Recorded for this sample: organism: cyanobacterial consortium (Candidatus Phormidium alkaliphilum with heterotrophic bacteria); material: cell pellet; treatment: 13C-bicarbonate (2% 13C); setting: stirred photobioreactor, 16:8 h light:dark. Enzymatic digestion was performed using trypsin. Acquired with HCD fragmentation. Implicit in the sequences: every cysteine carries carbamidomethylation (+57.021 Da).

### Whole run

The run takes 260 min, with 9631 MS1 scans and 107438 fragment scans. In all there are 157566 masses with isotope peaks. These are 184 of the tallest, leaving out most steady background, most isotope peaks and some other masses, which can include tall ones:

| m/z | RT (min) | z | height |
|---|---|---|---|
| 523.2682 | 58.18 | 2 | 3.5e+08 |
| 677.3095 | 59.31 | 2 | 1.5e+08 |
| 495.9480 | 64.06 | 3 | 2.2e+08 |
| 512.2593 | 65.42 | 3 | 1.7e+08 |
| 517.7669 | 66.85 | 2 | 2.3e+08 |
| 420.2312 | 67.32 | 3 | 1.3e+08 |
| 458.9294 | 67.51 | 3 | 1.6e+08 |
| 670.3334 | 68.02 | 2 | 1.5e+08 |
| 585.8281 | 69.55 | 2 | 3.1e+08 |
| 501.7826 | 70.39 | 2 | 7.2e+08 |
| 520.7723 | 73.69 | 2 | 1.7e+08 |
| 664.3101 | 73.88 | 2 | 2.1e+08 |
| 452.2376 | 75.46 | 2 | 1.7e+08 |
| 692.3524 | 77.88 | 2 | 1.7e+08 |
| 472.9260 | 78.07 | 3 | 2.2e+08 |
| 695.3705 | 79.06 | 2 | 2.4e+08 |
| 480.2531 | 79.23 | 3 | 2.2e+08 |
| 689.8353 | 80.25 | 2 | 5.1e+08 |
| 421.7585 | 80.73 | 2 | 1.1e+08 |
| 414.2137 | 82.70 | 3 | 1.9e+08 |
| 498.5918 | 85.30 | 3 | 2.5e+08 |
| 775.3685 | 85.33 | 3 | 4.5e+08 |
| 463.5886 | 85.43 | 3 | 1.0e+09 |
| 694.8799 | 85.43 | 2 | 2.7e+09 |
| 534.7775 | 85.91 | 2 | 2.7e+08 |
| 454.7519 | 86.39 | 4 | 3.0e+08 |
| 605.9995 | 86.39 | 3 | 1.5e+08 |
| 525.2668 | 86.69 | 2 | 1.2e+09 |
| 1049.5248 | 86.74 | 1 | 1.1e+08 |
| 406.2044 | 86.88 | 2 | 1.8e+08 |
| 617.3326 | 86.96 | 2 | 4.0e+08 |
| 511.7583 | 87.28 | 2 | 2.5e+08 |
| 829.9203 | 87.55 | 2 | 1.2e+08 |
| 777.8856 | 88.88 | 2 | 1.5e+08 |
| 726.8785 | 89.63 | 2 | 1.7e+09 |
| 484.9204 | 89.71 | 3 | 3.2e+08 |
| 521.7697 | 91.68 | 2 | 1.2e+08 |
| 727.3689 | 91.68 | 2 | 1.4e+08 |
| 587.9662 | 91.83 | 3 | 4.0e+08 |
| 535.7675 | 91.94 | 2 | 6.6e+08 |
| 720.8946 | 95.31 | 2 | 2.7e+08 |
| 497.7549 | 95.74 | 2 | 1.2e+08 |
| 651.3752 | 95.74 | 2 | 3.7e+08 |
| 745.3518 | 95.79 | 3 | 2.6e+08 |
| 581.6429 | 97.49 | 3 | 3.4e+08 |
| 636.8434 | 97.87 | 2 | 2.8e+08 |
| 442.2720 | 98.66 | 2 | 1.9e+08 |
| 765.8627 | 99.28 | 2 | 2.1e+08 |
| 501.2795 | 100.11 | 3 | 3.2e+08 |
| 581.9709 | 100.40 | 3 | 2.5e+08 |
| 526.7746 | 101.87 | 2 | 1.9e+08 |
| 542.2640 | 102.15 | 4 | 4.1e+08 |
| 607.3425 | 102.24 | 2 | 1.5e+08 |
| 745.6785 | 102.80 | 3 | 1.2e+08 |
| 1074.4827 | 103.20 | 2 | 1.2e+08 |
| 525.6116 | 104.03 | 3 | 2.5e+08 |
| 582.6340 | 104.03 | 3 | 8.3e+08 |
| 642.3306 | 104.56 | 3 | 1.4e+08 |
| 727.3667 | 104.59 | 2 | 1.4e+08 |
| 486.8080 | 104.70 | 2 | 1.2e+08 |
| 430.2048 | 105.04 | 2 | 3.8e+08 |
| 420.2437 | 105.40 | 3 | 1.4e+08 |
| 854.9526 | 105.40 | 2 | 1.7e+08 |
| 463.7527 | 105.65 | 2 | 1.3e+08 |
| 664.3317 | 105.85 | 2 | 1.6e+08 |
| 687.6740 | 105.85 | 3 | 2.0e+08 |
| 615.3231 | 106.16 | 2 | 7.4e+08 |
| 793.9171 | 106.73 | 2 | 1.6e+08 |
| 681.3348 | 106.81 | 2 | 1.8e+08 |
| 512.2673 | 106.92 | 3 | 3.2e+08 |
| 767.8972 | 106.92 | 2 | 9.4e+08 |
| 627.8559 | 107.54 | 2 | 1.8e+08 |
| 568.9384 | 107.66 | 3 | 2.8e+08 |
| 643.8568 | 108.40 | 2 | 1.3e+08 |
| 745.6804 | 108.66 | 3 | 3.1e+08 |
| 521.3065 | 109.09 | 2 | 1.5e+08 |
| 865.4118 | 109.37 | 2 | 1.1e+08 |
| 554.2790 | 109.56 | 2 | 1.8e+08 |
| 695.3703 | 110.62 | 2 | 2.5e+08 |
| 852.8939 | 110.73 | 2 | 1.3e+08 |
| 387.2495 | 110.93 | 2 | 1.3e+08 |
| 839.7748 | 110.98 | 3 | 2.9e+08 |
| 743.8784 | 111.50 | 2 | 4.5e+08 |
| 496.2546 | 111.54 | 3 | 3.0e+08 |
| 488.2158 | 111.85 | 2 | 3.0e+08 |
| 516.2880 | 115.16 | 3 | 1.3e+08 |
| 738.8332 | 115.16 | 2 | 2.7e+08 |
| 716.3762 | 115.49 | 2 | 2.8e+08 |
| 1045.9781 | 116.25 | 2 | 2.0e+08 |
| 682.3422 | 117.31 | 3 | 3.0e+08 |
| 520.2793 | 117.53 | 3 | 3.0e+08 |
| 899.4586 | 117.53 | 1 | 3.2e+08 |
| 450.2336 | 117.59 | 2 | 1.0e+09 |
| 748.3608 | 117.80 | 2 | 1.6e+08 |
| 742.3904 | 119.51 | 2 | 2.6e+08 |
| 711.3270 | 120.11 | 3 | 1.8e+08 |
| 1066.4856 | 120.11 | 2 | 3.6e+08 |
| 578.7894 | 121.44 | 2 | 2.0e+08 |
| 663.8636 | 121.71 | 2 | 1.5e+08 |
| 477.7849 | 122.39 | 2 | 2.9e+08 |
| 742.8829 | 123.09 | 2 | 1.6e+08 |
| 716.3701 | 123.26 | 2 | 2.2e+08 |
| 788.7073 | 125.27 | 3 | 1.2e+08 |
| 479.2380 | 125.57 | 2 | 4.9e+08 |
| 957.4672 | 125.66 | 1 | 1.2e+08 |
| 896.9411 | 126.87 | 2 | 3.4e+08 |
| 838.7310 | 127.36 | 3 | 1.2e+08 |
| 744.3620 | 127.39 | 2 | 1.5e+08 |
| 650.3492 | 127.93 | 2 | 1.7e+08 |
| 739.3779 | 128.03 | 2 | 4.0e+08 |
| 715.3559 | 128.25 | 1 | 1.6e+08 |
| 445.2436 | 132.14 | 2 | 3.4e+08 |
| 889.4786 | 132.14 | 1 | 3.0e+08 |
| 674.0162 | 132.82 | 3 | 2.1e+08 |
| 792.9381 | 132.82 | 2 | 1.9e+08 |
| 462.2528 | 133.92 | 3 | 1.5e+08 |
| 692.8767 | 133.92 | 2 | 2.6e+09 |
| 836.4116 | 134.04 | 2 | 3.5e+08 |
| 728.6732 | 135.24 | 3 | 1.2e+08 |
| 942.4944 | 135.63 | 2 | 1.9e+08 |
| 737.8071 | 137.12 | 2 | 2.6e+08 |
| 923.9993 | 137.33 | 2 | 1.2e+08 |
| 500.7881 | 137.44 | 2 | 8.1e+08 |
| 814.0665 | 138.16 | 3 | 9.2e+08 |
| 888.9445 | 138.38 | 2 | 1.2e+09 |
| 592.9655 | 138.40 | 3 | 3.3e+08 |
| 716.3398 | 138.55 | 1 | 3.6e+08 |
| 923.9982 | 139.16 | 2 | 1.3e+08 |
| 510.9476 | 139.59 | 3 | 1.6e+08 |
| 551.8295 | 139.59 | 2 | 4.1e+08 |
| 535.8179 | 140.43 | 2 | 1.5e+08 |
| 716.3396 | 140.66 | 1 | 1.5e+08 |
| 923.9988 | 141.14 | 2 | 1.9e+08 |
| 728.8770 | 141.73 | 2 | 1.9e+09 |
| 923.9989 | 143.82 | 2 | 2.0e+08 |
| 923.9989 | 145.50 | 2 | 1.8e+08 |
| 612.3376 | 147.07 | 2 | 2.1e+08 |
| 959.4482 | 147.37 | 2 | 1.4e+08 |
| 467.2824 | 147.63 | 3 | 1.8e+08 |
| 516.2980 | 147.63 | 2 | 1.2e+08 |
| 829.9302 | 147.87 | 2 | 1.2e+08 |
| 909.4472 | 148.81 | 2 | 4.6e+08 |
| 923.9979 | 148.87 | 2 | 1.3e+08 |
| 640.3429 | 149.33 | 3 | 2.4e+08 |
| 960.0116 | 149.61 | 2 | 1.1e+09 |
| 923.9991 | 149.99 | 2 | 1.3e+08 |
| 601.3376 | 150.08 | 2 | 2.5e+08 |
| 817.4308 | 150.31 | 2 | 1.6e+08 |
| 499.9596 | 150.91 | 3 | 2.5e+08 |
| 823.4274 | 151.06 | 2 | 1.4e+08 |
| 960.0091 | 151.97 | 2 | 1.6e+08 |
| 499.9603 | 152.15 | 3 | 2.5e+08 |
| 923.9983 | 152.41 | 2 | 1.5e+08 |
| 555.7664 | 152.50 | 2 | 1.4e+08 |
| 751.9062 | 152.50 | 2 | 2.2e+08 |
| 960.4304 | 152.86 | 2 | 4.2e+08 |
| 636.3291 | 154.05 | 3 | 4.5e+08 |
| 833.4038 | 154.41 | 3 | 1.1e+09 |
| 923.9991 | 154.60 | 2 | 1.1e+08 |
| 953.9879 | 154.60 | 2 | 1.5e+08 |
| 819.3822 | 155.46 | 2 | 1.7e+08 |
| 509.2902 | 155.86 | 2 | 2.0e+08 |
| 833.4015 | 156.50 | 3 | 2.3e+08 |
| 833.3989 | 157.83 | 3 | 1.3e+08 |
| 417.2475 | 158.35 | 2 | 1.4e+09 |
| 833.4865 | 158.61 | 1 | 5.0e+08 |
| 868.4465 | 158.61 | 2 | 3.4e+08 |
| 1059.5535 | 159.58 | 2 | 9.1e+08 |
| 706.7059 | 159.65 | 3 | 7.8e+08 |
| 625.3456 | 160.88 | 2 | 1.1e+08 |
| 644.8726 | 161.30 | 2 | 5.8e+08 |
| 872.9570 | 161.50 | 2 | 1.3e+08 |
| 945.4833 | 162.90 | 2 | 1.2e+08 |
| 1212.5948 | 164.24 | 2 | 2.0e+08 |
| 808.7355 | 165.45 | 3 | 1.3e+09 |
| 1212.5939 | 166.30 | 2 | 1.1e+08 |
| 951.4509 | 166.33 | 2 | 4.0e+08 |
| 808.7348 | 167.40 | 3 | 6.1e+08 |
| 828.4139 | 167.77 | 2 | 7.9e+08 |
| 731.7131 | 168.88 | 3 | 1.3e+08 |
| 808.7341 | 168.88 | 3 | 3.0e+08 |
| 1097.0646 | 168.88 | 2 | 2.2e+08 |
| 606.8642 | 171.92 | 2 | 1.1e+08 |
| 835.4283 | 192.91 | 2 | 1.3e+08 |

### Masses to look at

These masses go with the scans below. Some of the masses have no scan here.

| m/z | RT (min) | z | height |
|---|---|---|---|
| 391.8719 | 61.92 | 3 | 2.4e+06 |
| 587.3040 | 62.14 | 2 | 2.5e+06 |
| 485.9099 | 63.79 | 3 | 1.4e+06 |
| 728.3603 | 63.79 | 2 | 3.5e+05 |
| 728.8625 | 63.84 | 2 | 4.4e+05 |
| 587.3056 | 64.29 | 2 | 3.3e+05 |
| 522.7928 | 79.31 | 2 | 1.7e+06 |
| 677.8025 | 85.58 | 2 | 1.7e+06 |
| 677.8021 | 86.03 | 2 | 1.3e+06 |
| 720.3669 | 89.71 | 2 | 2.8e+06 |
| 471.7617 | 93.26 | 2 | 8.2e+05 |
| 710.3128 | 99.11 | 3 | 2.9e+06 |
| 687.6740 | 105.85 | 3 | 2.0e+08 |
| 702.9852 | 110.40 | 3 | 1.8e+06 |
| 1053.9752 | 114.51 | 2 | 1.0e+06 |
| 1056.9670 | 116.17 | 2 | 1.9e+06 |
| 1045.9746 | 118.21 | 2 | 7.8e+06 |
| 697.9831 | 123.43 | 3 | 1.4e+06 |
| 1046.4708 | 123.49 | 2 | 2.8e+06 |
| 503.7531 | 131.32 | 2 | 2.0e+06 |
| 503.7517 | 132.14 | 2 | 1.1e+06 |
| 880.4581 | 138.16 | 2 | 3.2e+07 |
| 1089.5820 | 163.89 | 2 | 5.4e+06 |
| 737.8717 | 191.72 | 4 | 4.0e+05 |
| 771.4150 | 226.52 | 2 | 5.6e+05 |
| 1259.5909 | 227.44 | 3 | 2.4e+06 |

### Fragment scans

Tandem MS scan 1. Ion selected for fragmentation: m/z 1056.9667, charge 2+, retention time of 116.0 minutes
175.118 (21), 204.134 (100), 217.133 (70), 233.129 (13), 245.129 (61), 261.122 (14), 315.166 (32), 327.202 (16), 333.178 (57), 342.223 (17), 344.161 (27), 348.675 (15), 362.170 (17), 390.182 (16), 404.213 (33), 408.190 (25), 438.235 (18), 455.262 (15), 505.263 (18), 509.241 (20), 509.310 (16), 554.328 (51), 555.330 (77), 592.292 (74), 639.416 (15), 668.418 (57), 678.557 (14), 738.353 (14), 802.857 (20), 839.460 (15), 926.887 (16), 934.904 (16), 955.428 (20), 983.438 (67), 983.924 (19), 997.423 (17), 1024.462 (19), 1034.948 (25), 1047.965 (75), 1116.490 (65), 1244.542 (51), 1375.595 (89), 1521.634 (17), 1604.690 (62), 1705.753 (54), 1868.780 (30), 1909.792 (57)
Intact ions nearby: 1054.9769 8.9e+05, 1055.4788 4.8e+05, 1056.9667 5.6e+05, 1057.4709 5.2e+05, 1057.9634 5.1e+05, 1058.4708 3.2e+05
Sequence: none found

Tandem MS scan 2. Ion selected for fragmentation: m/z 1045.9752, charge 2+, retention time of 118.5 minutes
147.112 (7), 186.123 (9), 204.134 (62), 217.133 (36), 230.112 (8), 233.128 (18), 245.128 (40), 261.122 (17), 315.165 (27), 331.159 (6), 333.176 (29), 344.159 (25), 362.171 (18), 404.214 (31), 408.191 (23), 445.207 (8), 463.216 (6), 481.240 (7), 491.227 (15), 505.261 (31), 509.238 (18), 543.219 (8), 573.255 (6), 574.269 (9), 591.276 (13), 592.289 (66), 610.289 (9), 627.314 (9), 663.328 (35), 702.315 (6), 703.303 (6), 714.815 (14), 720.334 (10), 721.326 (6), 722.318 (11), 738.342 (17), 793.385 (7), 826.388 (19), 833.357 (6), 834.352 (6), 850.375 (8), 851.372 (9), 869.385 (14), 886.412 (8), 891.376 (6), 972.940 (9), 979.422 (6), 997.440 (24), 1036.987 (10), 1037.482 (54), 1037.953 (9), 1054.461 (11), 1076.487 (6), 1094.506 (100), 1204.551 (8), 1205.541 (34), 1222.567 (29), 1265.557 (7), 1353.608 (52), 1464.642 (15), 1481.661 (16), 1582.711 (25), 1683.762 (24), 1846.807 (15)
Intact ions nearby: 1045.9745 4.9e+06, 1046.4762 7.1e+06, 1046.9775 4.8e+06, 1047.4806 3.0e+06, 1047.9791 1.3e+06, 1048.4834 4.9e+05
Sequence: FPYTTQMQGPNYASTAEGK (0.99)
Fragment annotation:
147.112: y1
186.123: y2-H2O
204.134: y2
217.133: a2
230.112: internal TQ
233.128: internal PY-CO
245.128: b2
261.122: internal PY
315.165: y3-H2O
331.159: internal TTQ
333.176: y3
344.159: internal PYT-H2O
362.171: internal PYT
404.214: y4
408.191: b3
463.216: internal PYTT
481.240: a4
491.227: b4-H2O
505.261: y5
509.238: b4
591.276: internal PYTTQ
592.289: y6
610.289: b5
663.328: y7
720.334: b6-H2O
722.318: internal PYTTQM
738.342: b6
826.388: y8
851.372: b7-H2O
869.385: b7
979.422: b8-H2O
997.440: b8
1037.482: y10
1054.461: b9
1076.487: y11-H2O
1094.506: y11
1204.551: y12-H2O
1205.541: y12-NH3
1222.567: y12
1265.557: b11
1353.608: y13
1464.642: y14-NH3
1481.661: y14
1582.711: y15
1683.762: y16
1846.807: y17

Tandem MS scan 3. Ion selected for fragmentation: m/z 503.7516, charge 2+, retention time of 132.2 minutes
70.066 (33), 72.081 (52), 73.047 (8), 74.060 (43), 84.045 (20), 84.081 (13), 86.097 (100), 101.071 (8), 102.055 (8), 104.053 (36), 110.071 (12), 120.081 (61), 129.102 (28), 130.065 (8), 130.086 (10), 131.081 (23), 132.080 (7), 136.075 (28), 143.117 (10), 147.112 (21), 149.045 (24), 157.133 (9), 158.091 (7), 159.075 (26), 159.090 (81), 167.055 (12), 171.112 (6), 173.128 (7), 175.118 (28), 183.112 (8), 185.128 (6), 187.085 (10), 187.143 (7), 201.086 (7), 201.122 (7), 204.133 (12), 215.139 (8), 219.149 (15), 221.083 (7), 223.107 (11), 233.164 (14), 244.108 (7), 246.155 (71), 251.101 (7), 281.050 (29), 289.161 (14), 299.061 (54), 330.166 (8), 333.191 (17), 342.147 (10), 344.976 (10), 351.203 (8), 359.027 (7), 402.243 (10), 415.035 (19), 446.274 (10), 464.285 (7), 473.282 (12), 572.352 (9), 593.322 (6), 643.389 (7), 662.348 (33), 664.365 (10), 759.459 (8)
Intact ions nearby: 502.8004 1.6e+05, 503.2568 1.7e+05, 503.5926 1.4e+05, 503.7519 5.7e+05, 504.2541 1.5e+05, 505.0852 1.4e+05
Sequence: TGWSELWK (0.99)
Fragment annotation:
74.060: a1
84.045: E-H2O immonium
84.081: K-NH3 immonium
86.097: L/I immonium
102.055: E immonium
129.102: y1-H2O
130.086: y1-NH3
131.081: a2
147.112: y1
159.075: b2
159.090: W immonium
330.166: internal SEL
333.191: y2
446.274: y3
662.348: y5

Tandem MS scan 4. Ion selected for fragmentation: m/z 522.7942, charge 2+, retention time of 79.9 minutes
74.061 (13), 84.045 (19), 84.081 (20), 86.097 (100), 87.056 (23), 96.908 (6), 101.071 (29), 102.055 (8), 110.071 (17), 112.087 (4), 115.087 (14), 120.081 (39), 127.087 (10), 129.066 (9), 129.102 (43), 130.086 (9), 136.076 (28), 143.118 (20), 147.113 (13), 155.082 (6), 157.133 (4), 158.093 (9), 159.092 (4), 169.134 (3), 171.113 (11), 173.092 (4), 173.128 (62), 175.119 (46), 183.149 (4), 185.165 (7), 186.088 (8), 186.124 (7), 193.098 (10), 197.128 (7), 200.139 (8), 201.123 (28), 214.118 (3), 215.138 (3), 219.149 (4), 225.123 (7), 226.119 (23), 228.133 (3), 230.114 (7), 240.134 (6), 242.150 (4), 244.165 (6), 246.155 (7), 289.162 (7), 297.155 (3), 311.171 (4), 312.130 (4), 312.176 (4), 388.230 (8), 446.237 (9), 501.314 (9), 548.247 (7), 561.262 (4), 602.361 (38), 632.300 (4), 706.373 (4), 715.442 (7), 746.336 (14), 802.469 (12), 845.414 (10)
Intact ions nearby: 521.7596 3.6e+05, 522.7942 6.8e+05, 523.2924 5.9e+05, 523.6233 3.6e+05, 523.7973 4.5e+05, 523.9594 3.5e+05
Sequence: GANSLTLVNR (0.99)
Fragment annotation:
74.061: T immonium
86.097: L/I immonium
87.056: N immonium
101.071: a2
112.087: R-NH3 immonium
129.066: b2
158.093: y1-NH3
175.119: y1
289.162: y2
312.130: b4-H2O
388.230: y3
501.314: y4
602.361: y5
715.442: y6
802.469: y7

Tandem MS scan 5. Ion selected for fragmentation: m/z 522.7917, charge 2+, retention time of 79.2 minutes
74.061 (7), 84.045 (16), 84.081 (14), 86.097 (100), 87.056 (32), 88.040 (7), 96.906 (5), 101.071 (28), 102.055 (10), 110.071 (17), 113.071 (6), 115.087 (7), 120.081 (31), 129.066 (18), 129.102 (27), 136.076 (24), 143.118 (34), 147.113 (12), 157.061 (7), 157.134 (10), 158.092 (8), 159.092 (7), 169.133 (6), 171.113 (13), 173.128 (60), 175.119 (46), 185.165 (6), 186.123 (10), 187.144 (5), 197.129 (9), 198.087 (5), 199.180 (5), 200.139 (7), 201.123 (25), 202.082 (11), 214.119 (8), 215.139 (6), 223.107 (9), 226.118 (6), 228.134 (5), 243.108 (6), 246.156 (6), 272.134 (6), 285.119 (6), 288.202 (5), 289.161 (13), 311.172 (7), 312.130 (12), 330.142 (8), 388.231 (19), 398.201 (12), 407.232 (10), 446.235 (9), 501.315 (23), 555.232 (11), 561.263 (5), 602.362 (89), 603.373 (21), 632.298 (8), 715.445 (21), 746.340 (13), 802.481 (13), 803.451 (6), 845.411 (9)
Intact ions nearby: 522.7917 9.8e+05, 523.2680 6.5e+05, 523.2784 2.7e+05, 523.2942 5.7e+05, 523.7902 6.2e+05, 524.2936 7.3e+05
Same precursor as scan 4. Recurring here: scan 4's b2, y1, y2, y3, y4, y5, y6 and y7.
Sequence: GANSLTLVNR (0.99)
Fragment annotation:
74.061: T immonium
86.097: L/I immonium
87.056: N immonium
101.071: a2
129.066: b2
158.092: y1-NH3
173.128: internal SL-CO
175.119: y1
186.123: internal VN-CO
187.144: internal LT-CO
197.129: internal LT-H2O
201.123: internal SL
202.082: internal NS
214.119: internal VN
215.139: internal LT
243.108: b3
272.134: y2-NH3
289.161: y2
312.130: b4-H2O
330.142: b4
388.231: y3
501.315: y4
602.362: y5
715.445: y6
802.481: y7

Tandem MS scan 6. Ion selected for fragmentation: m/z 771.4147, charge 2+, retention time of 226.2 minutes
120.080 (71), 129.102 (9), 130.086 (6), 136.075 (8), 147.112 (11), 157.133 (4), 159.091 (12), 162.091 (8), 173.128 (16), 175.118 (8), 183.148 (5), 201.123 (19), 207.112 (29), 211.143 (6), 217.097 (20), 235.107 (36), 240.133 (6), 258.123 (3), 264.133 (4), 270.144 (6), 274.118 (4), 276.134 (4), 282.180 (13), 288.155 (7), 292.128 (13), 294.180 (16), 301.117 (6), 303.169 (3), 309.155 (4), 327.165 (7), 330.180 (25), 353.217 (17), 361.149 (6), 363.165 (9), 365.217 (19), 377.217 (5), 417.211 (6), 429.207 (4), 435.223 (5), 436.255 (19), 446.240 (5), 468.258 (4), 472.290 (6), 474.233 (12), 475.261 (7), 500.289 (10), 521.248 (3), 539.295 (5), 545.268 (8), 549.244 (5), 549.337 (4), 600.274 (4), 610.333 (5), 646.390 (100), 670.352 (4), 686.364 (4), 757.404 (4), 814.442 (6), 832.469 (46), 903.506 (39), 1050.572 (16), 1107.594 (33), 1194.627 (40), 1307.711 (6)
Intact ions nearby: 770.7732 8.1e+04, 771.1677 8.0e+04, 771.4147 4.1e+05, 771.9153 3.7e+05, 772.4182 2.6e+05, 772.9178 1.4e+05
Sequence: FSLSGFAWPLAAFK (0.99)
Fragment annotation:
120.080: F immonium
129.102: y1-H2O
130.086: y1-NH3
147.112: y1
159.091: W immonium
173.128: internal SL-CO
183.148: internal PL-CO
201.123: internal SL
207.112: a2
211.143: internal PL
217.097: b2-H2O
235.107: b2
258.123: internal AW
270.144: internal SLS-H2O
274.118: internal SGF-H2O
276.134: internal GFA
282.180: internal PLA
288.155: internal SLS
292.128: internal SGF
294.180: y2
330.180: b3-H2O
353.217: internal PLAA
363.165: internal SGFA
365.217: y3
417.211: b4-H2O
435.223: b4
436.255: y4
468.258: internal AWPL
474.233: b5-H2O
549.337: y5
646.390: y6
832.469: y7
903.506: y8
1050.572: y9
1107.594: y10
1194.627: y11
1307.711: y12

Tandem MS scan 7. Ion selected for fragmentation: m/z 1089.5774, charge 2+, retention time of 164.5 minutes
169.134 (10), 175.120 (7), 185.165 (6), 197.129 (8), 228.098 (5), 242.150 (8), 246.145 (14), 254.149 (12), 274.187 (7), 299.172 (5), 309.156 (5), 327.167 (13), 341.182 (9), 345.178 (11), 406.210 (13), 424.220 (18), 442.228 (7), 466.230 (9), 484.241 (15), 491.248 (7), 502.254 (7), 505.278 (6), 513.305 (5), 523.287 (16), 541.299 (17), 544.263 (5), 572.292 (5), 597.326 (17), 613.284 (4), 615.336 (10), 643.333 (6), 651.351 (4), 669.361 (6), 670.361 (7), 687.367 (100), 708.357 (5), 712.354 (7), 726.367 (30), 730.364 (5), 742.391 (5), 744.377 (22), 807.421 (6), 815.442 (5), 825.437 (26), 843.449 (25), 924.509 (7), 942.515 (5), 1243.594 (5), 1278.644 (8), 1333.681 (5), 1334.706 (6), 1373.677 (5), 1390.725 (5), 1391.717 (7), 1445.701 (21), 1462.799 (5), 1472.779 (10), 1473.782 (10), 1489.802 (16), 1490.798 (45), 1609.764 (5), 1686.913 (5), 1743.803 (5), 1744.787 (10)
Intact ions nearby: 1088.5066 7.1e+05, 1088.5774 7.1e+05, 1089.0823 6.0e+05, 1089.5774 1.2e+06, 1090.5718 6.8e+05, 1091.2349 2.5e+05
Sequence: no confident match

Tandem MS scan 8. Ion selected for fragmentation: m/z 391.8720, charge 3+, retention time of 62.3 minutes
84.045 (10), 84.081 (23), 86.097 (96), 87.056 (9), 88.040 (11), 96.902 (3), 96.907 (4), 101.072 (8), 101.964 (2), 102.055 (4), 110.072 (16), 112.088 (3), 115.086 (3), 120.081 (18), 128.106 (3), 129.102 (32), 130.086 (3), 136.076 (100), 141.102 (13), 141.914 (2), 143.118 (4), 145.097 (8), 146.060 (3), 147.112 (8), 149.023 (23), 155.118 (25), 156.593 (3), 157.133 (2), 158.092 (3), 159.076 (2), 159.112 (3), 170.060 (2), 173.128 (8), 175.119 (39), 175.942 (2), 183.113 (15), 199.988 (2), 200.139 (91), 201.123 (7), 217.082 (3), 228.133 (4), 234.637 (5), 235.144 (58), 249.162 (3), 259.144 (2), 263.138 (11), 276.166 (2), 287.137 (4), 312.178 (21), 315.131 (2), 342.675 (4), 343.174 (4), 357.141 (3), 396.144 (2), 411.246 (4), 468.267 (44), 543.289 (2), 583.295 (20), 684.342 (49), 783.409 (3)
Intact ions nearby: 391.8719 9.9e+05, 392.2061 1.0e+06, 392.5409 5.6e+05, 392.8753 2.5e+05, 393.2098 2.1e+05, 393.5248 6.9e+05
Sequence: NIYVTDGVHR (0.99)
Fragment annotation:
86.097: L/I immonium
87.056: a1
88.040: D immonium
110.072: H immonium
112.088: R-NH3 immonium
136.076: Y immonium
156.593: y2^2
158.092: y1-NH3
173.128: internal VT-CO
175.119: y1
183.113: internal VT-H2O
200.139: a2
201.123: internal VT
217.082: internal TD
228.133: b2
234.637: y4^2
235.144: internal YV-CO
263.138: internal YV
312.178: y2
342.675: y6^2
411.246: y3
468.267: y4
583.295: y5
684.342: y6
783.409: y7

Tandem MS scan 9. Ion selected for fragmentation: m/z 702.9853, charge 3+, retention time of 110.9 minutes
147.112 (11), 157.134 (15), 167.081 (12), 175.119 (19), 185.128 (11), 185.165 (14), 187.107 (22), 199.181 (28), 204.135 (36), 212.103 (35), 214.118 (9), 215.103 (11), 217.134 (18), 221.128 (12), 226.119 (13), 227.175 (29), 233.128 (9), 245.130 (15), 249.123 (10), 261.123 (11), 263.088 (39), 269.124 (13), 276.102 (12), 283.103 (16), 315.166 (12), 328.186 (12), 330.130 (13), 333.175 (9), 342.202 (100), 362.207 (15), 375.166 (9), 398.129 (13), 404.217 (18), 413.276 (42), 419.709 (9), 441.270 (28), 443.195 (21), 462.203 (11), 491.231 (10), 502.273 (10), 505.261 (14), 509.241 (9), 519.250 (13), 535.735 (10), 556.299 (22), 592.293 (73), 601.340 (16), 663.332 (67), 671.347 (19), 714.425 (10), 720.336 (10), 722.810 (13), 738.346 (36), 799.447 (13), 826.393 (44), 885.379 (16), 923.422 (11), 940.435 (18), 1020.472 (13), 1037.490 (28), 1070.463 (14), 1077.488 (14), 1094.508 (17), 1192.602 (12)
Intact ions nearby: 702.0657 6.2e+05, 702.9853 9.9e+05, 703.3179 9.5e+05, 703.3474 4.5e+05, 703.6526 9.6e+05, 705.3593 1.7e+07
Compared with scan 2, this peptide measures about 16.00 Da heavier. The peaks in common include that scan's y3, y4, y5, y6, y7, y8, y10 and y11. Shifted by that mass: that scan's b7 to 885.379, b9 to 1070.463.
Sequence: FPYTTQM(ox)QGPNYASTAEGK (0.99)
Fragment annotation:
147.112: y1
187.107: y2-NH3
204.135: y2
212.103: internal PN
217.134: a2
233.128: internal PY-CO
245.130: b2
261.123: internal PY
269.124: internal GPN
276.102: internal QM(ox)
315.166: y3-H2O
333.175: y3
375.166: internal PNY
404.217: y4
462.203: y9-NH3^2
491.231: b4-H2O
505.261: y5
509.241: b4
519.250: y10^2
592.293: y6
663.332: y7
720.336: b6-H2O
738.346: b6
826.393: y8
885.379: b7
923.422: y9-NH3
940.435: y9
1020.472: y10-NH3
1037.490: y10
1070.463: b9
1077.488: y11-NH3
1094.508: y11

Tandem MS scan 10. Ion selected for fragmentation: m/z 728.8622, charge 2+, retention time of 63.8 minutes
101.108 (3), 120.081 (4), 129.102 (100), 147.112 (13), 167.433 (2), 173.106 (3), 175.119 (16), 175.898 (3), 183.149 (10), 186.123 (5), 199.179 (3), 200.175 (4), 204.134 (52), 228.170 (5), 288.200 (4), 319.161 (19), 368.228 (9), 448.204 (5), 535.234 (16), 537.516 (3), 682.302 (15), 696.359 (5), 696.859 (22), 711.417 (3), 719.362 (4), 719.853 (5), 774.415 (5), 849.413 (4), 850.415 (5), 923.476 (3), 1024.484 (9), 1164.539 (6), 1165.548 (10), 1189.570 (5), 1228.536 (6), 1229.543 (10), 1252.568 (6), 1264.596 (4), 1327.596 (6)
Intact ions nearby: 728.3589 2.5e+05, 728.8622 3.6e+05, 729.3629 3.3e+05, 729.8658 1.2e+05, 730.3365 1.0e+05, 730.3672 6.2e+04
Sequence: KVGM(ox)TQIFSEDGK as its M+1 isotope (0.99)
Fragment annotation:
101.108: a1
120.081: F immonium
129.102: y1-H2O
147.112: y1
186.123: y2-H2O
200.175: a2
204.134: y2
228.170: b2
319.161: y3
368.228: b4-CH4SO
448.204: y4
535.234: y5
682.302: y6
696.359: p-CH4SO^2
696.859: p-CH4SO^2 13C
719.853: p-NH3^2
774.415: b7
1024.484: y9
1228.536: y11
1229.543: y11 13C

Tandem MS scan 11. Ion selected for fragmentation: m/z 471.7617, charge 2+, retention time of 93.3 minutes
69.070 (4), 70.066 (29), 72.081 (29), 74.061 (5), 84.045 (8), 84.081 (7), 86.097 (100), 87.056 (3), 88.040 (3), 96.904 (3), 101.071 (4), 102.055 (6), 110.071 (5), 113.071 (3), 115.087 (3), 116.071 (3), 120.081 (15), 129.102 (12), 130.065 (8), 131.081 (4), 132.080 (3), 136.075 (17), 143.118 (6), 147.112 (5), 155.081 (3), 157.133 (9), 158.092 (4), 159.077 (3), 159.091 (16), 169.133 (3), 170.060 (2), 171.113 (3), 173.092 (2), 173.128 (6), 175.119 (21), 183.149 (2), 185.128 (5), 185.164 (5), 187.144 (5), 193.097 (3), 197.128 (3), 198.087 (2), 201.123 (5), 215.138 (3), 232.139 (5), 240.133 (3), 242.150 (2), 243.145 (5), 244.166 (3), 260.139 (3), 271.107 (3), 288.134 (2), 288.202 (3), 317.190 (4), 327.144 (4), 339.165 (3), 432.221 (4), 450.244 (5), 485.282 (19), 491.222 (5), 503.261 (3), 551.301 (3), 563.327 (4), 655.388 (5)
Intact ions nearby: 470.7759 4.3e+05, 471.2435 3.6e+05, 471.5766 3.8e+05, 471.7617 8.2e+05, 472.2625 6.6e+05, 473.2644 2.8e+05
Sequence: WTGIPVNR (0.90)
Fragment annotation:
70.066: P immonium
72.081: V immonium
74.061: T immonium
86.097: L/I immonium
87.056: N immonium
131.081: internal TG-CO
143.118: internal GI-CO
158.092: y1-NH3
159.077: internal TG
159.091: W immonium
169.133: internal PV-CO
171.113: internal GI
175.119: y1
197.128: internal PV
243.145: y4^2
260.139: a2
288.134: b2
327.144: b3-H2O
485.282: y4
655.388: y6

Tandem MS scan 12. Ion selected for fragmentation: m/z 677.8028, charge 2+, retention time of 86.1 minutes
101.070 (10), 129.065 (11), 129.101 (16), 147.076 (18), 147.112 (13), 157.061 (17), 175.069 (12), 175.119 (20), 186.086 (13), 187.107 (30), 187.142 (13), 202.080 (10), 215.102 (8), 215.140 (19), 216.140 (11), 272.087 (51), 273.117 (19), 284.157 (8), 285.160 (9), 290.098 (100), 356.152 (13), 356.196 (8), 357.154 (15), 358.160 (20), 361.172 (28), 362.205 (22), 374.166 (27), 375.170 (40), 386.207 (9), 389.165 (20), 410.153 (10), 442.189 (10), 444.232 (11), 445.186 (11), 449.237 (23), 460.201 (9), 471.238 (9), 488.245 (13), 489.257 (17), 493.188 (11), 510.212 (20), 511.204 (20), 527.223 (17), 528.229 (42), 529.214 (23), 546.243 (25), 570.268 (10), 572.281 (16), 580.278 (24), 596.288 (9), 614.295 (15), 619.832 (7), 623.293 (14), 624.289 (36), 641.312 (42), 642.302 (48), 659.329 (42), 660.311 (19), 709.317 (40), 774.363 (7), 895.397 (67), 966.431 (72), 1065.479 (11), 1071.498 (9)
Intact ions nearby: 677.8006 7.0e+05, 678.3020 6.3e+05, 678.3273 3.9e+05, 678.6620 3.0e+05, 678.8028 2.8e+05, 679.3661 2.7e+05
Sequence: SSDVAWEMSSQK (0.99)
Fragment annotation:
101.070: Q immonium
129.101: y1-H2O
147.076: a2
147.112: y1
157.061: b2-H2O
175.069: b2
272.087: b3-H2O
290.098: b3
361.172: a4
362.205: y3
389.165: b4
442.189: b5-H2O
449.237: y4
460.201: b5
580.278: y5
709.317: y6
895.397: y7
966.431: y8

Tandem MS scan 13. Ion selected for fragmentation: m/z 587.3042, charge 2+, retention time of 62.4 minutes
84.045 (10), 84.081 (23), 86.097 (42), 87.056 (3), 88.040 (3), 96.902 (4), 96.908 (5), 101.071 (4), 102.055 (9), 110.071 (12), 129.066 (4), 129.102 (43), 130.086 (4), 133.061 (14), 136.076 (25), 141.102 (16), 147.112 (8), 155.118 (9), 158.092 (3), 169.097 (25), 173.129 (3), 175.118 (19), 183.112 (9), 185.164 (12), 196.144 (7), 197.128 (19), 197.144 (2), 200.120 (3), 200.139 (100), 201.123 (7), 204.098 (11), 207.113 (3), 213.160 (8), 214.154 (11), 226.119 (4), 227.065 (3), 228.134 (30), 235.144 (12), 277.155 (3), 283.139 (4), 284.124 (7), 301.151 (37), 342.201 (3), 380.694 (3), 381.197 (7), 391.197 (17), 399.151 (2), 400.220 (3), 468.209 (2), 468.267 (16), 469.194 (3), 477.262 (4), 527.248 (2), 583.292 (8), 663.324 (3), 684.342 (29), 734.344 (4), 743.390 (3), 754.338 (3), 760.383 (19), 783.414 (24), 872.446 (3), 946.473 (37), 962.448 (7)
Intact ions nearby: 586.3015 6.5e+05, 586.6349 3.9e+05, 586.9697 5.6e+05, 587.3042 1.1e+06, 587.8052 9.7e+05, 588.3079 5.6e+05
The same neutral mass as scan 8, in a different charge state and at about the same time. Shared peaks include that scan's b2, y1, y4, y5, y6 and y7.
Sequence: NIYVTDGVHR (0.99)
Fragment annotation:
86.097: L/I immonium
87.056: a1
88.040: D immonium
110.071: H immonium
136.076: Y immonium
158.092: y1-NH3
173.129: internal VT-CO
175.118: y1
183.112: internal VT-H2O
200.139: a2
201.123: internal VT
228.134: b2
277.155: internal IY
391.197: b3
468.267: y4
583.292: y5
684.342: y6
783.414: y7
946.473: y8

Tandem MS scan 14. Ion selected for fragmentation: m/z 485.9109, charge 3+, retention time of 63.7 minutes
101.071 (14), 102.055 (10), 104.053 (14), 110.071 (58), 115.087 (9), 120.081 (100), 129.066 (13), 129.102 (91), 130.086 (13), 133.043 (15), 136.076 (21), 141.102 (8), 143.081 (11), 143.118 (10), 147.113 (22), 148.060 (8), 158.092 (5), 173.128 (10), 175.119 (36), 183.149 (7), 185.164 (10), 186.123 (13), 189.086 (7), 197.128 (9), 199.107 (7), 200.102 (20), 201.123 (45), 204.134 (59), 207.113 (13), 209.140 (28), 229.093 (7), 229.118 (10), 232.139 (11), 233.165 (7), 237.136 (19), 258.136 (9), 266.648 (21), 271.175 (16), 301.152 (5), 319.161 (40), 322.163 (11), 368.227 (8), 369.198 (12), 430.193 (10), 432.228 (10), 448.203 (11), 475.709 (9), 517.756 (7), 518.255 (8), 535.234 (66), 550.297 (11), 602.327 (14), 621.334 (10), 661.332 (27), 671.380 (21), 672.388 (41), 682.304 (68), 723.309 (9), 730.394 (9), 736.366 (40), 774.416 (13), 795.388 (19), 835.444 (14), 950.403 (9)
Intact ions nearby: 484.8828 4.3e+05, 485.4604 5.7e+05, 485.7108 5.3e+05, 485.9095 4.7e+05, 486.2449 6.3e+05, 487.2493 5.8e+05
Sequence: KVGM(ox)TQIFSEDGK (0.99)
Fragment annotation:
101.071: Q immonium
102.055: E immonium
104.053: M immonium
120.081: F immonium
129.102: y1-H2O
130.086: y1-NH3
147.113: y1
186.123: y2-H2O
204.134: y2
258.136: b5-H2O^2
301.152: y3-H2O
319.161: y3
322.163: b6-H2O^2
368.227: b4-CH4SO
430.193: y4-H2O
432.228: b4
448.203: y4
535.234: y5
661.332: b6
682.304: y6
774.416: b7
795.388: y7

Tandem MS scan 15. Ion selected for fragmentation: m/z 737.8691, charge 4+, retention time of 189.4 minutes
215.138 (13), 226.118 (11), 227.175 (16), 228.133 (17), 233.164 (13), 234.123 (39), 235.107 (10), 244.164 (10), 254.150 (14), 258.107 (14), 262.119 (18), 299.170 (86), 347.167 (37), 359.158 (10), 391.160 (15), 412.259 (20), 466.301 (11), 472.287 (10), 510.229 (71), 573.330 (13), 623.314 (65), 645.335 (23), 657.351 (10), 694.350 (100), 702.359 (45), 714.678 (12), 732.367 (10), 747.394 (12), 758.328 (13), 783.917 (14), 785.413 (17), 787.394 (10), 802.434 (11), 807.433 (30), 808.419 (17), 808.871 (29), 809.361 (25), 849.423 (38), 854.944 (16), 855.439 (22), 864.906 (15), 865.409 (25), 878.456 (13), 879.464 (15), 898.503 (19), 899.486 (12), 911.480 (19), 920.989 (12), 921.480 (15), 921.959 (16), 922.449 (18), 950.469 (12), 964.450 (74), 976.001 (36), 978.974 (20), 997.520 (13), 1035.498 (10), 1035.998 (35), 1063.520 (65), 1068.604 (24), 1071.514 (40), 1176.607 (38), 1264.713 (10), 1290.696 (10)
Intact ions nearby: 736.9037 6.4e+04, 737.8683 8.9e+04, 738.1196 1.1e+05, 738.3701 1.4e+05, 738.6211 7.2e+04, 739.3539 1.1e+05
Sequence: unknown

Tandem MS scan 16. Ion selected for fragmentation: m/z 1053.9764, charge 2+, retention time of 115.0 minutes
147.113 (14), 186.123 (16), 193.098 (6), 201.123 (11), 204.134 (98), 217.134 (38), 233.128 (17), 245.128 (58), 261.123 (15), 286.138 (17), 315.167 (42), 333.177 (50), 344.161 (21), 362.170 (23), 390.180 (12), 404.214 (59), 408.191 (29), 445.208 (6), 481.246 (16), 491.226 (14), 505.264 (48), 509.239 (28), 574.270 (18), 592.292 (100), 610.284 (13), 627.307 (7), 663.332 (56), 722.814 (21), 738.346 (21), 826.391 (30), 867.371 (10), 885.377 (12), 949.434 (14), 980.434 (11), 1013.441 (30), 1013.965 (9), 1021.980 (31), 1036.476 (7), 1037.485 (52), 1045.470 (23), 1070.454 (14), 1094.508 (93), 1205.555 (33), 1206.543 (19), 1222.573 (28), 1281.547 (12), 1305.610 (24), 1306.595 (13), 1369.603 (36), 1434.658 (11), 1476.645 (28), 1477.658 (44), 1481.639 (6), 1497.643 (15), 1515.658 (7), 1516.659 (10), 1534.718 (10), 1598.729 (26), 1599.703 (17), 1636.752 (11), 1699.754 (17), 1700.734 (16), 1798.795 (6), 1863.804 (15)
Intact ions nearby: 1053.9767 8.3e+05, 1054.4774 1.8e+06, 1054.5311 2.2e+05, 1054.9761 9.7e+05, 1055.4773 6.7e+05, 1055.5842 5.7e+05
Same neutral mass as scan 9, at another charge, but 4 min later. The peaks in common include scan 9's y3, y4, y5, y6, y7, y8, y10 and y11.
Sequence: FPYTTQM(ox)QGPNYASTAEGK (0.99)
Fragment annotation:
147.113: y1
186.123: y2-H2O
204.134: y2
217.134: a2
233.128: internal PY-CO
245.128: b2
261.123: internal PY
315.167: y3-H2O
333.177: y3
344.161: internal PYT-H2O
362.170: internal PYT
390.180: b3-H2O
404.214: y4
408.191: b3
481.246: a4
491.226: b4-H2O
505.264: y5
509.239: b4
592.292: y6
610.284: b5
663.332: y7
738.346: b6
826.391: y8
867.371: b7-H2O
885.377: b7
949.434: b8-CH4SO
980.434: y18^2
1013.441: b8
1021.980: p-CH4SO^2
1037.485: y10
1045.470: p-NH3^2
1070.454: b9
1094.508: y11
1205.555: y12-NH3
1222.573: y12
1281.547: b11
1305.610: y13-CH4SO
1369.603: y13
1497.643: y14
1515.658: b13
1516.659: b13 13C
1534.718: y15-CH4SO
1598.729: y15
1699.754: y16

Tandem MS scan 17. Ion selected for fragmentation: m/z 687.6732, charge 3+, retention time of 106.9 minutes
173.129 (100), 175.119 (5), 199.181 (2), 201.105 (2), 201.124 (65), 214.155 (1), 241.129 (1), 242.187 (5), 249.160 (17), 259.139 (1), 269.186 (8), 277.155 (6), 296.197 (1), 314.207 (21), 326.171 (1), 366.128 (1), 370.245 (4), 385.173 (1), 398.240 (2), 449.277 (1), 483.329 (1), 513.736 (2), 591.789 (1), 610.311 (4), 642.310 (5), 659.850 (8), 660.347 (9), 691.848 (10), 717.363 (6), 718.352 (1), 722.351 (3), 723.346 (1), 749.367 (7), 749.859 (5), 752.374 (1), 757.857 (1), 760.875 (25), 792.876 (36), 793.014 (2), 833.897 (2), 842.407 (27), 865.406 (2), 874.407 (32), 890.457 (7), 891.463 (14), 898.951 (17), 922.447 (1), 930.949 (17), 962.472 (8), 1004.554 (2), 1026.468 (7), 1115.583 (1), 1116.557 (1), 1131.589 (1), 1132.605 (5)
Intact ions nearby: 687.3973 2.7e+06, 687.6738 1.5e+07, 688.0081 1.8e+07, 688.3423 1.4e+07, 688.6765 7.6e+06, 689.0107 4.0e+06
Sequence: SLLYSDVTRPSGNMYTTR (0.75)
Fragment annotation:
173.129: a2
175.119: y1
201.124: b2
249.160: internal LY-CO
259.139: y2-NH3
277.155: internal LY
296.197: b3-H2O
314.207: b3
366.128: internal YSD
513.736: y9^2
591.789: y10^2
642.310: y11^2
691.848: y12^2
749.367: y13^2
752.374: b14-H2O^2
792.876: y14^2
833.897: b15-H2O^2
865.406: y15-H2O^2
874.407: y15^2
930.949: y16^2
1026.468: y9
1115.583: b10-NH3
1132.605: b10

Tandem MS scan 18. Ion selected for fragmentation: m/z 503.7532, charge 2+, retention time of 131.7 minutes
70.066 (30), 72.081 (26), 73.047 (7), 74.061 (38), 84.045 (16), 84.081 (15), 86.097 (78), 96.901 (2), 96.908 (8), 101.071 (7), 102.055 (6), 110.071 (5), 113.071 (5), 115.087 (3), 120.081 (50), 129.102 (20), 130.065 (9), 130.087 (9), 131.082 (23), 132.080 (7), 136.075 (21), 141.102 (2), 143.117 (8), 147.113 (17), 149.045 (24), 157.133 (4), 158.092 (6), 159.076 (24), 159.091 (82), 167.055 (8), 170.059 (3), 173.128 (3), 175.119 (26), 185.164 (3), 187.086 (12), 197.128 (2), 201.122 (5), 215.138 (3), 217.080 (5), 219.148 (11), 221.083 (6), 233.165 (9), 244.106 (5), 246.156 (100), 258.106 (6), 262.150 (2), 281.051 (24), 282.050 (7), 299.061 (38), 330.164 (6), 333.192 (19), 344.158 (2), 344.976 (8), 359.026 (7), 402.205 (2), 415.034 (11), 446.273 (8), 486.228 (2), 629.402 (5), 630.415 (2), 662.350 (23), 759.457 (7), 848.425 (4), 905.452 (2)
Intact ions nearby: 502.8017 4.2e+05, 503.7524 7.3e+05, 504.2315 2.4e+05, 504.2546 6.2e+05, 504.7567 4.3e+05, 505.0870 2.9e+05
Same precursor as scan 3. Shared peaks include that scan's b2, y1, y2, y3 and y5.
Sequence: TGWSELWK (0.99)
Fragment annotation:
74.061: a1
84.045: E-H2O immonium
84.081: K-NH3 immonium
86.097: L/I immonium
102.055: E immonium
129.102: y1-H2O
130.087: y1-NH3
131.082: a2
147.113: y1
159.076: b2
159.091: W immonium
330.164: internal SEL
333.192: y2
446.273: y3
662.350: y5
848.425: y6
905.452: y7

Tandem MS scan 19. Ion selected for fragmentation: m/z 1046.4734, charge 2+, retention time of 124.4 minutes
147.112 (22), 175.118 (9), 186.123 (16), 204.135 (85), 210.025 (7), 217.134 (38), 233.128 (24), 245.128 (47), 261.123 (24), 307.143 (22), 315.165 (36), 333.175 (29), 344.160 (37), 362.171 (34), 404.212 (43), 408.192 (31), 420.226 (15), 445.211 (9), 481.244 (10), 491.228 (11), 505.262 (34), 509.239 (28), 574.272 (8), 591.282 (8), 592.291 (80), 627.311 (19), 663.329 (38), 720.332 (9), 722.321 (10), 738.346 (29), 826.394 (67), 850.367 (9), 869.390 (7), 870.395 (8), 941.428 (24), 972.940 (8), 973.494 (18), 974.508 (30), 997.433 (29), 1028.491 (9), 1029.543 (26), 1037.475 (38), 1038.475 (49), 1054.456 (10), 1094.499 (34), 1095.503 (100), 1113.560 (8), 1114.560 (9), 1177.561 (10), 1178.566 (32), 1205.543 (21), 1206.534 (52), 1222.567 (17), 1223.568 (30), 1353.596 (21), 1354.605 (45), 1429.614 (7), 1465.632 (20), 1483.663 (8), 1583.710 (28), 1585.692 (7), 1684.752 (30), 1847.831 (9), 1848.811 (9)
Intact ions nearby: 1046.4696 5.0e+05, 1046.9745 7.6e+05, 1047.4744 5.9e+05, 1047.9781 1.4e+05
Compared with scan 2, this peptide measures about 1.00 Da heavier. The peaks in common include scan 2's y1, y2, y3, y4, y5, y6, y7 and y8. Shifted by that mass: that scan's y10 to 1038.475, y11 to 1095.503, y12 to 1223.568, y13 to 1354.605, y15 to 1583.710.
Sequence: FPYTTQMQGPN(deam)YASTAEGK (0.99)
Fragment annotation:
147.112: y1
186.123: y2-H2O
204.135: y2
217.134: a2
233.128: internal PY-CO
245.128: b2
261.123: internal PY
315.165: y3-H2O
333.175: y3
344.160: internal PYT-H2O
362.171: internal PYT
404.212: y4
408.192: b3
481.244: a4
491.228: b4-H2O
505.262: y5
509.239: b4
574.272: y6-H2O
591.282: internal PYTTQ
592.291: y6
663.329: y7
720.332: b6-H2O
722.321: internal PYTTQM
738.346: b6
826.394: y8
869.390: b7
870.395: b7 13C
941.428: y9
972.940: y18^2
997.433: b8
1037.475: p-H2O^2
1038.475: y10
1054.456: b9
1095.503: y11
1205.543: y12-H2O
1206.534: y12-NH3
1223.568: y12
1354.605: y13
1429.614: b12
1465.632: y14-NH3
1583.710: y15
1684.752: y16
1847.831: y17

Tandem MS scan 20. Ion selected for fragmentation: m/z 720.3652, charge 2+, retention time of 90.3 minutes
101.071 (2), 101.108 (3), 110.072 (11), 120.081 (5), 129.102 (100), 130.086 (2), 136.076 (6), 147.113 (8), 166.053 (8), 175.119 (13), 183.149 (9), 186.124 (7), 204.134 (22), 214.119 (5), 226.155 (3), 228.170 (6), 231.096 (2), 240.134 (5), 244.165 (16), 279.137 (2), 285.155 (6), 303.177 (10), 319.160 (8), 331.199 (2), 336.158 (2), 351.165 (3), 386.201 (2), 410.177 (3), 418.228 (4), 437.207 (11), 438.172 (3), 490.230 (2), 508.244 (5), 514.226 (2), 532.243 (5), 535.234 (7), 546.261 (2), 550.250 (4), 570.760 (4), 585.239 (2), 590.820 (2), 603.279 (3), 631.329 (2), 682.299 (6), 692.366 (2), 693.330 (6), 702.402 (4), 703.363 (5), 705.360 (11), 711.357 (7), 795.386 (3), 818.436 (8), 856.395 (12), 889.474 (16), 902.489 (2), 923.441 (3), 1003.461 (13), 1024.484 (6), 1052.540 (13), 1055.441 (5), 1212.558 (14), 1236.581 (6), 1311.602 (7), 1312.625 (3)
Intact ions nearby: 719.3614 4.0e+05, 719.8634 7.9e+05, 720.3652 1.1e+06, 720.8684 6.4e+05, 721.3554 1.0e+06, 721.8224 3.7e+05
Compared with scan 14, this peptide measures about 16.00 Da lighter. Shared peaks include scan 14's y1, y2, y3, y5, y6 and y7.
Sequence: KVGMTQIFSEDGK (0.99)
Fragment annotation:
101.071: Q immonium
101.108: a1
120.081: F immonium
129.102: y1-H2O
130.086: y1-NH3
147.113: y1
186.124: y2-H2O
204.134: y2
228.170: b2
319.160: y3
535.234: y5
682.299: y6
711.357: p-H2O^2
795.386: y7
923.441: y8
1024.484: y9
1212.558: y11
1236.581: b11
1311.602: y12

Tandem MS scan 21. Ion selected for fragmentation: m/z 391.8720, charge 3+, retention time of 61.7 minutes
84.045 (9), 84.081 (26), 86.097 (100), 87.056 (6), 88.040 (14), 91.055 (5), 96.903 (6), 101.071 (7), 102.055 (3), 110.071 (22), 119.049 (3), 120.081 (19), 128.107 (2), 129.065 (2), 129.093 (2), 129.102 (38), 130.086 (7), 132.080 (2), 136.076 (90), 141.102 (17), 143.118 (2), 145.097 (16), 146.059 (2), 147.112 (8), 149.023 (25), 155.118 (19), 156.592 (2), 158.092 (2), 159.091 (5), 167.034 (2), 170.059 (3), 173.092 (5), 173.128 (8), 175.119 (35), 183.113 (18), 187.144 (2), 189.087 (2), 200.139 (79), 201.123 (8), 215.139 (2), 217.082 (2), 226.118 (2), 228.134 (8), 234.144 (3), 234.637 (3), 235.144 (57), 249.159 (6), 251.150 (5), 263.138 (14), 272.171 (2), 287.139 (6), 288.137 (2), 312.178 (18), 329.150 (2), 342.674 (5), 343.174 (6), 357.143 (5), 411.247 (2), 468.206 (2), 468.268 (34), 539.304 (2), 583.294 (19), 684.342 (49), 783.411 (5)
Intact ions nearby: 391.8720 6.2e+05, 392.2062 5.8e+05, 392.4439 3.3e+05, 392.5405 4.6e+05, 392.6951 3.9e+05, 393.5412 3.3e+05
The same precursor as scan 8. Recurring here: that scan's y2^2, y3, y4, y4^2, y5, y6, y6^2 and y7.
Sequence: NIYVTDGVHR (0.99)
Fragment annotation:
86.097: L/I immonium
87.056: a1
88.040: D immonium
110.071: H immonium
136.076: Y immonium
156.592: y2^2
158.092: y1-NH3
173.128: internal VT-CO
175.119: y1
183.113: internal VT-H2O
189.087: internal TD-CO
200.139: a2
201.123: internal VT
217.082: internal TD
228.134: b2
234.637: y4^2
235.144: internal YV-CO
263.138: internal YV
312.178: y2
342.674: y6^2
411.247: y3
468.268: y4
583.294: y5
684.342: y6
783.411: y7

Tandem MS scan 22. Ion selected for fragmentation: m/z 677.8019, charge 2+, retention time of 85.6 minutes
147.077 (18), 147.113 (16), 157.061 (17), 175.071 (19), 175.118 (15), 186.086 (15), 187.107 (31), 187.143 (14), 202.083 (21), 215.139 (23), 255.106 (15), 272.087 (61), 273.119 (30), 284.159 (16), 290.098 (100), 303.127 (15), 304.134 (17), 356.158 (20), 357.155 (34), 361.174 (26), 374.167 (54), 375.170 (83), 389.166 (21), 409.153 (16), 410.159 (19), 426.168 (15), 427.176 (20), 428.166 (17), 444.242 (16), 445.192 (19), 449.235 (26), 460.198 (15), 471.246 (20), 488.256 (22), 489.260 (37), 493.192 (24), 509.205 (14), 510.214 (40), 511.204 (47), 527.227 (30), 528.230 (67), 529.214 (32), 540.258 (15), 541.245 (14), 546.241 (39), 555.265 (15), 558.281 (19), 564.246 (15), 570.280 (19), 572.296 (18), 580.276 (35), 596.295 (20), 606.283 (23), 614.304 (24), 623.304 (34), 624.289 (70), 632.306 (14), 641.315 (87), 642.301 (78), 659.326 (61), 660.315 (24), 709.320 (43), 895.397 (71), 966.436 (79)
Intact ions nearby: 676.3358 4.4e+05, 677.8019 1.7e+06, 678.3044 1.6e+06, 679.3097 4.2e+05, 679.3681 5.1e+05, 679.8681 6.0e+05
The same precursor as scan 12. Recurring here: scan 12's b3, b4, y1, y4, y5, y6, y7 and y8.
Sequence: SSDVAWEMSSQK (0.99)
Fragment annotation:
147.077: a2
147.113: y1
157.061: b2-H2O
175.071: b2
272.087: b3-H2O
290.098: b3
303.127: internal SSQ
361.174: a4
389.166: b4
449.235: y4
580.276: y5
709.320: y6
895.397: y7
966.436: y8

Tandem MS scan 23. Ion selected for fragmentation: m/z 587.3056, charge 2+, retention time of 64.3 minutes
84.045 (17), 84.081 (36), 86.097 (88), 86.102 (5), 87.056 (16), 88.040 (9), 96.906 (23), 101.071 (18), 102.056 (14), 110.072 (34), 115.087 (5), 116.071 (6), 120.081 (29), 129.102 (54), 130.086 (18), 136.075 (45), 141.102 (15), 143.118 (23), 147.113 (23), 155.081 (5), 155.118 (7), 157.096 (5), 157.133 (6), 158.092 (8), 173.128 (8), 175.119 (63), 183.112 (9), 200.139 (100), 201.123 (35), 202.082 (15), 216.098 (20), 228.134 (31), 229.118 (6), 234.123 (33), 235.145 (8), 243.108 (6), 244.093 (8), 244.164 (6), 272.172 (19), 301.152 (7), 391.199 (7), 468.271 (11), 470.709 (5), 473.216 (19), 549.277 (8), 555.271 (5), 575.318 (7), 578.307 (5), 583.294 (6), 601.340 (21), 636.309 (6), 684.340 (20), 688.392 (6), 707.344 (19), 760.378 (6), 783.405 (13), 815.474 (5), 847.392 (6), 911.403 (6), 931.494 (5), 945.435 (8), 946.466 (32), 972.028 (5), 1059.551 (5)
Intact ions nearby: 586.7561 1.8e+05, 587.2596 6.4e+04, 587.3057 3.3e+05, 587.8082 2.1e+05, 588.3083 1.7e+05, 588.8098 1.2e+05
The same neutral mass as scan 8, at another charge, but 2 min later. Recurring here: that scan's b2, y1, y4, y5, y6 and y7.
Sequence: NIYVTDGVHR (0.99)
Fragment annotation:
86.097: L/I immonium
87.056: a1
88.040: D immonium
110.072: H immonium
129.102: internal GV-CO
136.075: Y immonium
157.096: internal GV
158.092: y1-NH3
173.128: internal VT-CO
175.119: y1
183.112: internal VT-H2O
200.139: a2
201.123: internal VT
228.134: b2
391.199: b3
468.271: y4
578.307: p-H2O^2
583.294: y5
684.340: y6
783.405: y7
946.466: y8
1059.551: y9

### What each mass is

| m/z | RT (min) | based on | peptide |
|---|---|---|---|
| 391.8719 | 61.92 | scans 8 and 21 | NIYVTDGVHR |
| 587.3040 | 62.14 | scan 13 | NIYVTDGVHR |
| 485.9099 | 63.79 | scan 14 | KVGM(ox)TQIFSEDGK |
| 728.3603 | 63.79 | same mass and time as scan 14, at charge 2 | KVGM(ox)TQIFSEDGK |
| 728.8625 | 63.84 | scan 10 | KVGM(ox)TQIFSEDGK as its M+1 isotope |
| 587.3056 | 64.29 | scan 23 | NIYVTDGVHR |
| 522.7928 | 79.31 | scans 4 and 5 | GANSLTLVNR |
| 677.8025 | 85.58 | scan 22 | SSDVAWEMSSQK |
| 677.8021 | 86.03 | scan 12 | SSDVAWEMSSQK |
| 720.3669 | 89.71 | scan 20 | KVGMTQIFSEDGK |
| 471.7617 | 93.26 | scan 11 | WTGIPVNR |
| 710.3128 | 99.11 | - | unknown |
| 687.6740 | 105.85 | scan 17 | SLLYSDVTRPSGNMYTTR (uncertain) |
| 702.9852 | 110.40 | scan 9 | FPYTTQM(ox)QGPNYASTAEGK |
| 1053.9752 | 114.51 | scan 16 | FPYTTQM(ox)QGPNYASTAEGK |
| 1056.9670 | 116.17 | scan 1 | unknown |
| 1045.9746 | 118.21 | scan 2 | FPYTTQMQGPNYASTAEGK |
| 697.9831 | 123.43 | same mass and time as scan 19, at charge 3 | FPYTTQMQGPN(deam)YASTAEGK |
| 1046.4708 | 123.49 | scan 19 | FPYTTQMQGPN(deam)YASTAEGK |
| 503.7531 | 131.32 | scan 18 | TGWSELWK |
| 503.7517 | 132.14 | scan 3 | TGWSELWK |
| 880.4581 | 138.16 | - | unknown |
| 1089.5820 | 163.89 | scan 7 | unknown |
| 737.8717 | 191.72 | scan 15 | unknown |
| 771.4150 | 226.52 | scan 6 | FSLSGFAWPLAAFK |
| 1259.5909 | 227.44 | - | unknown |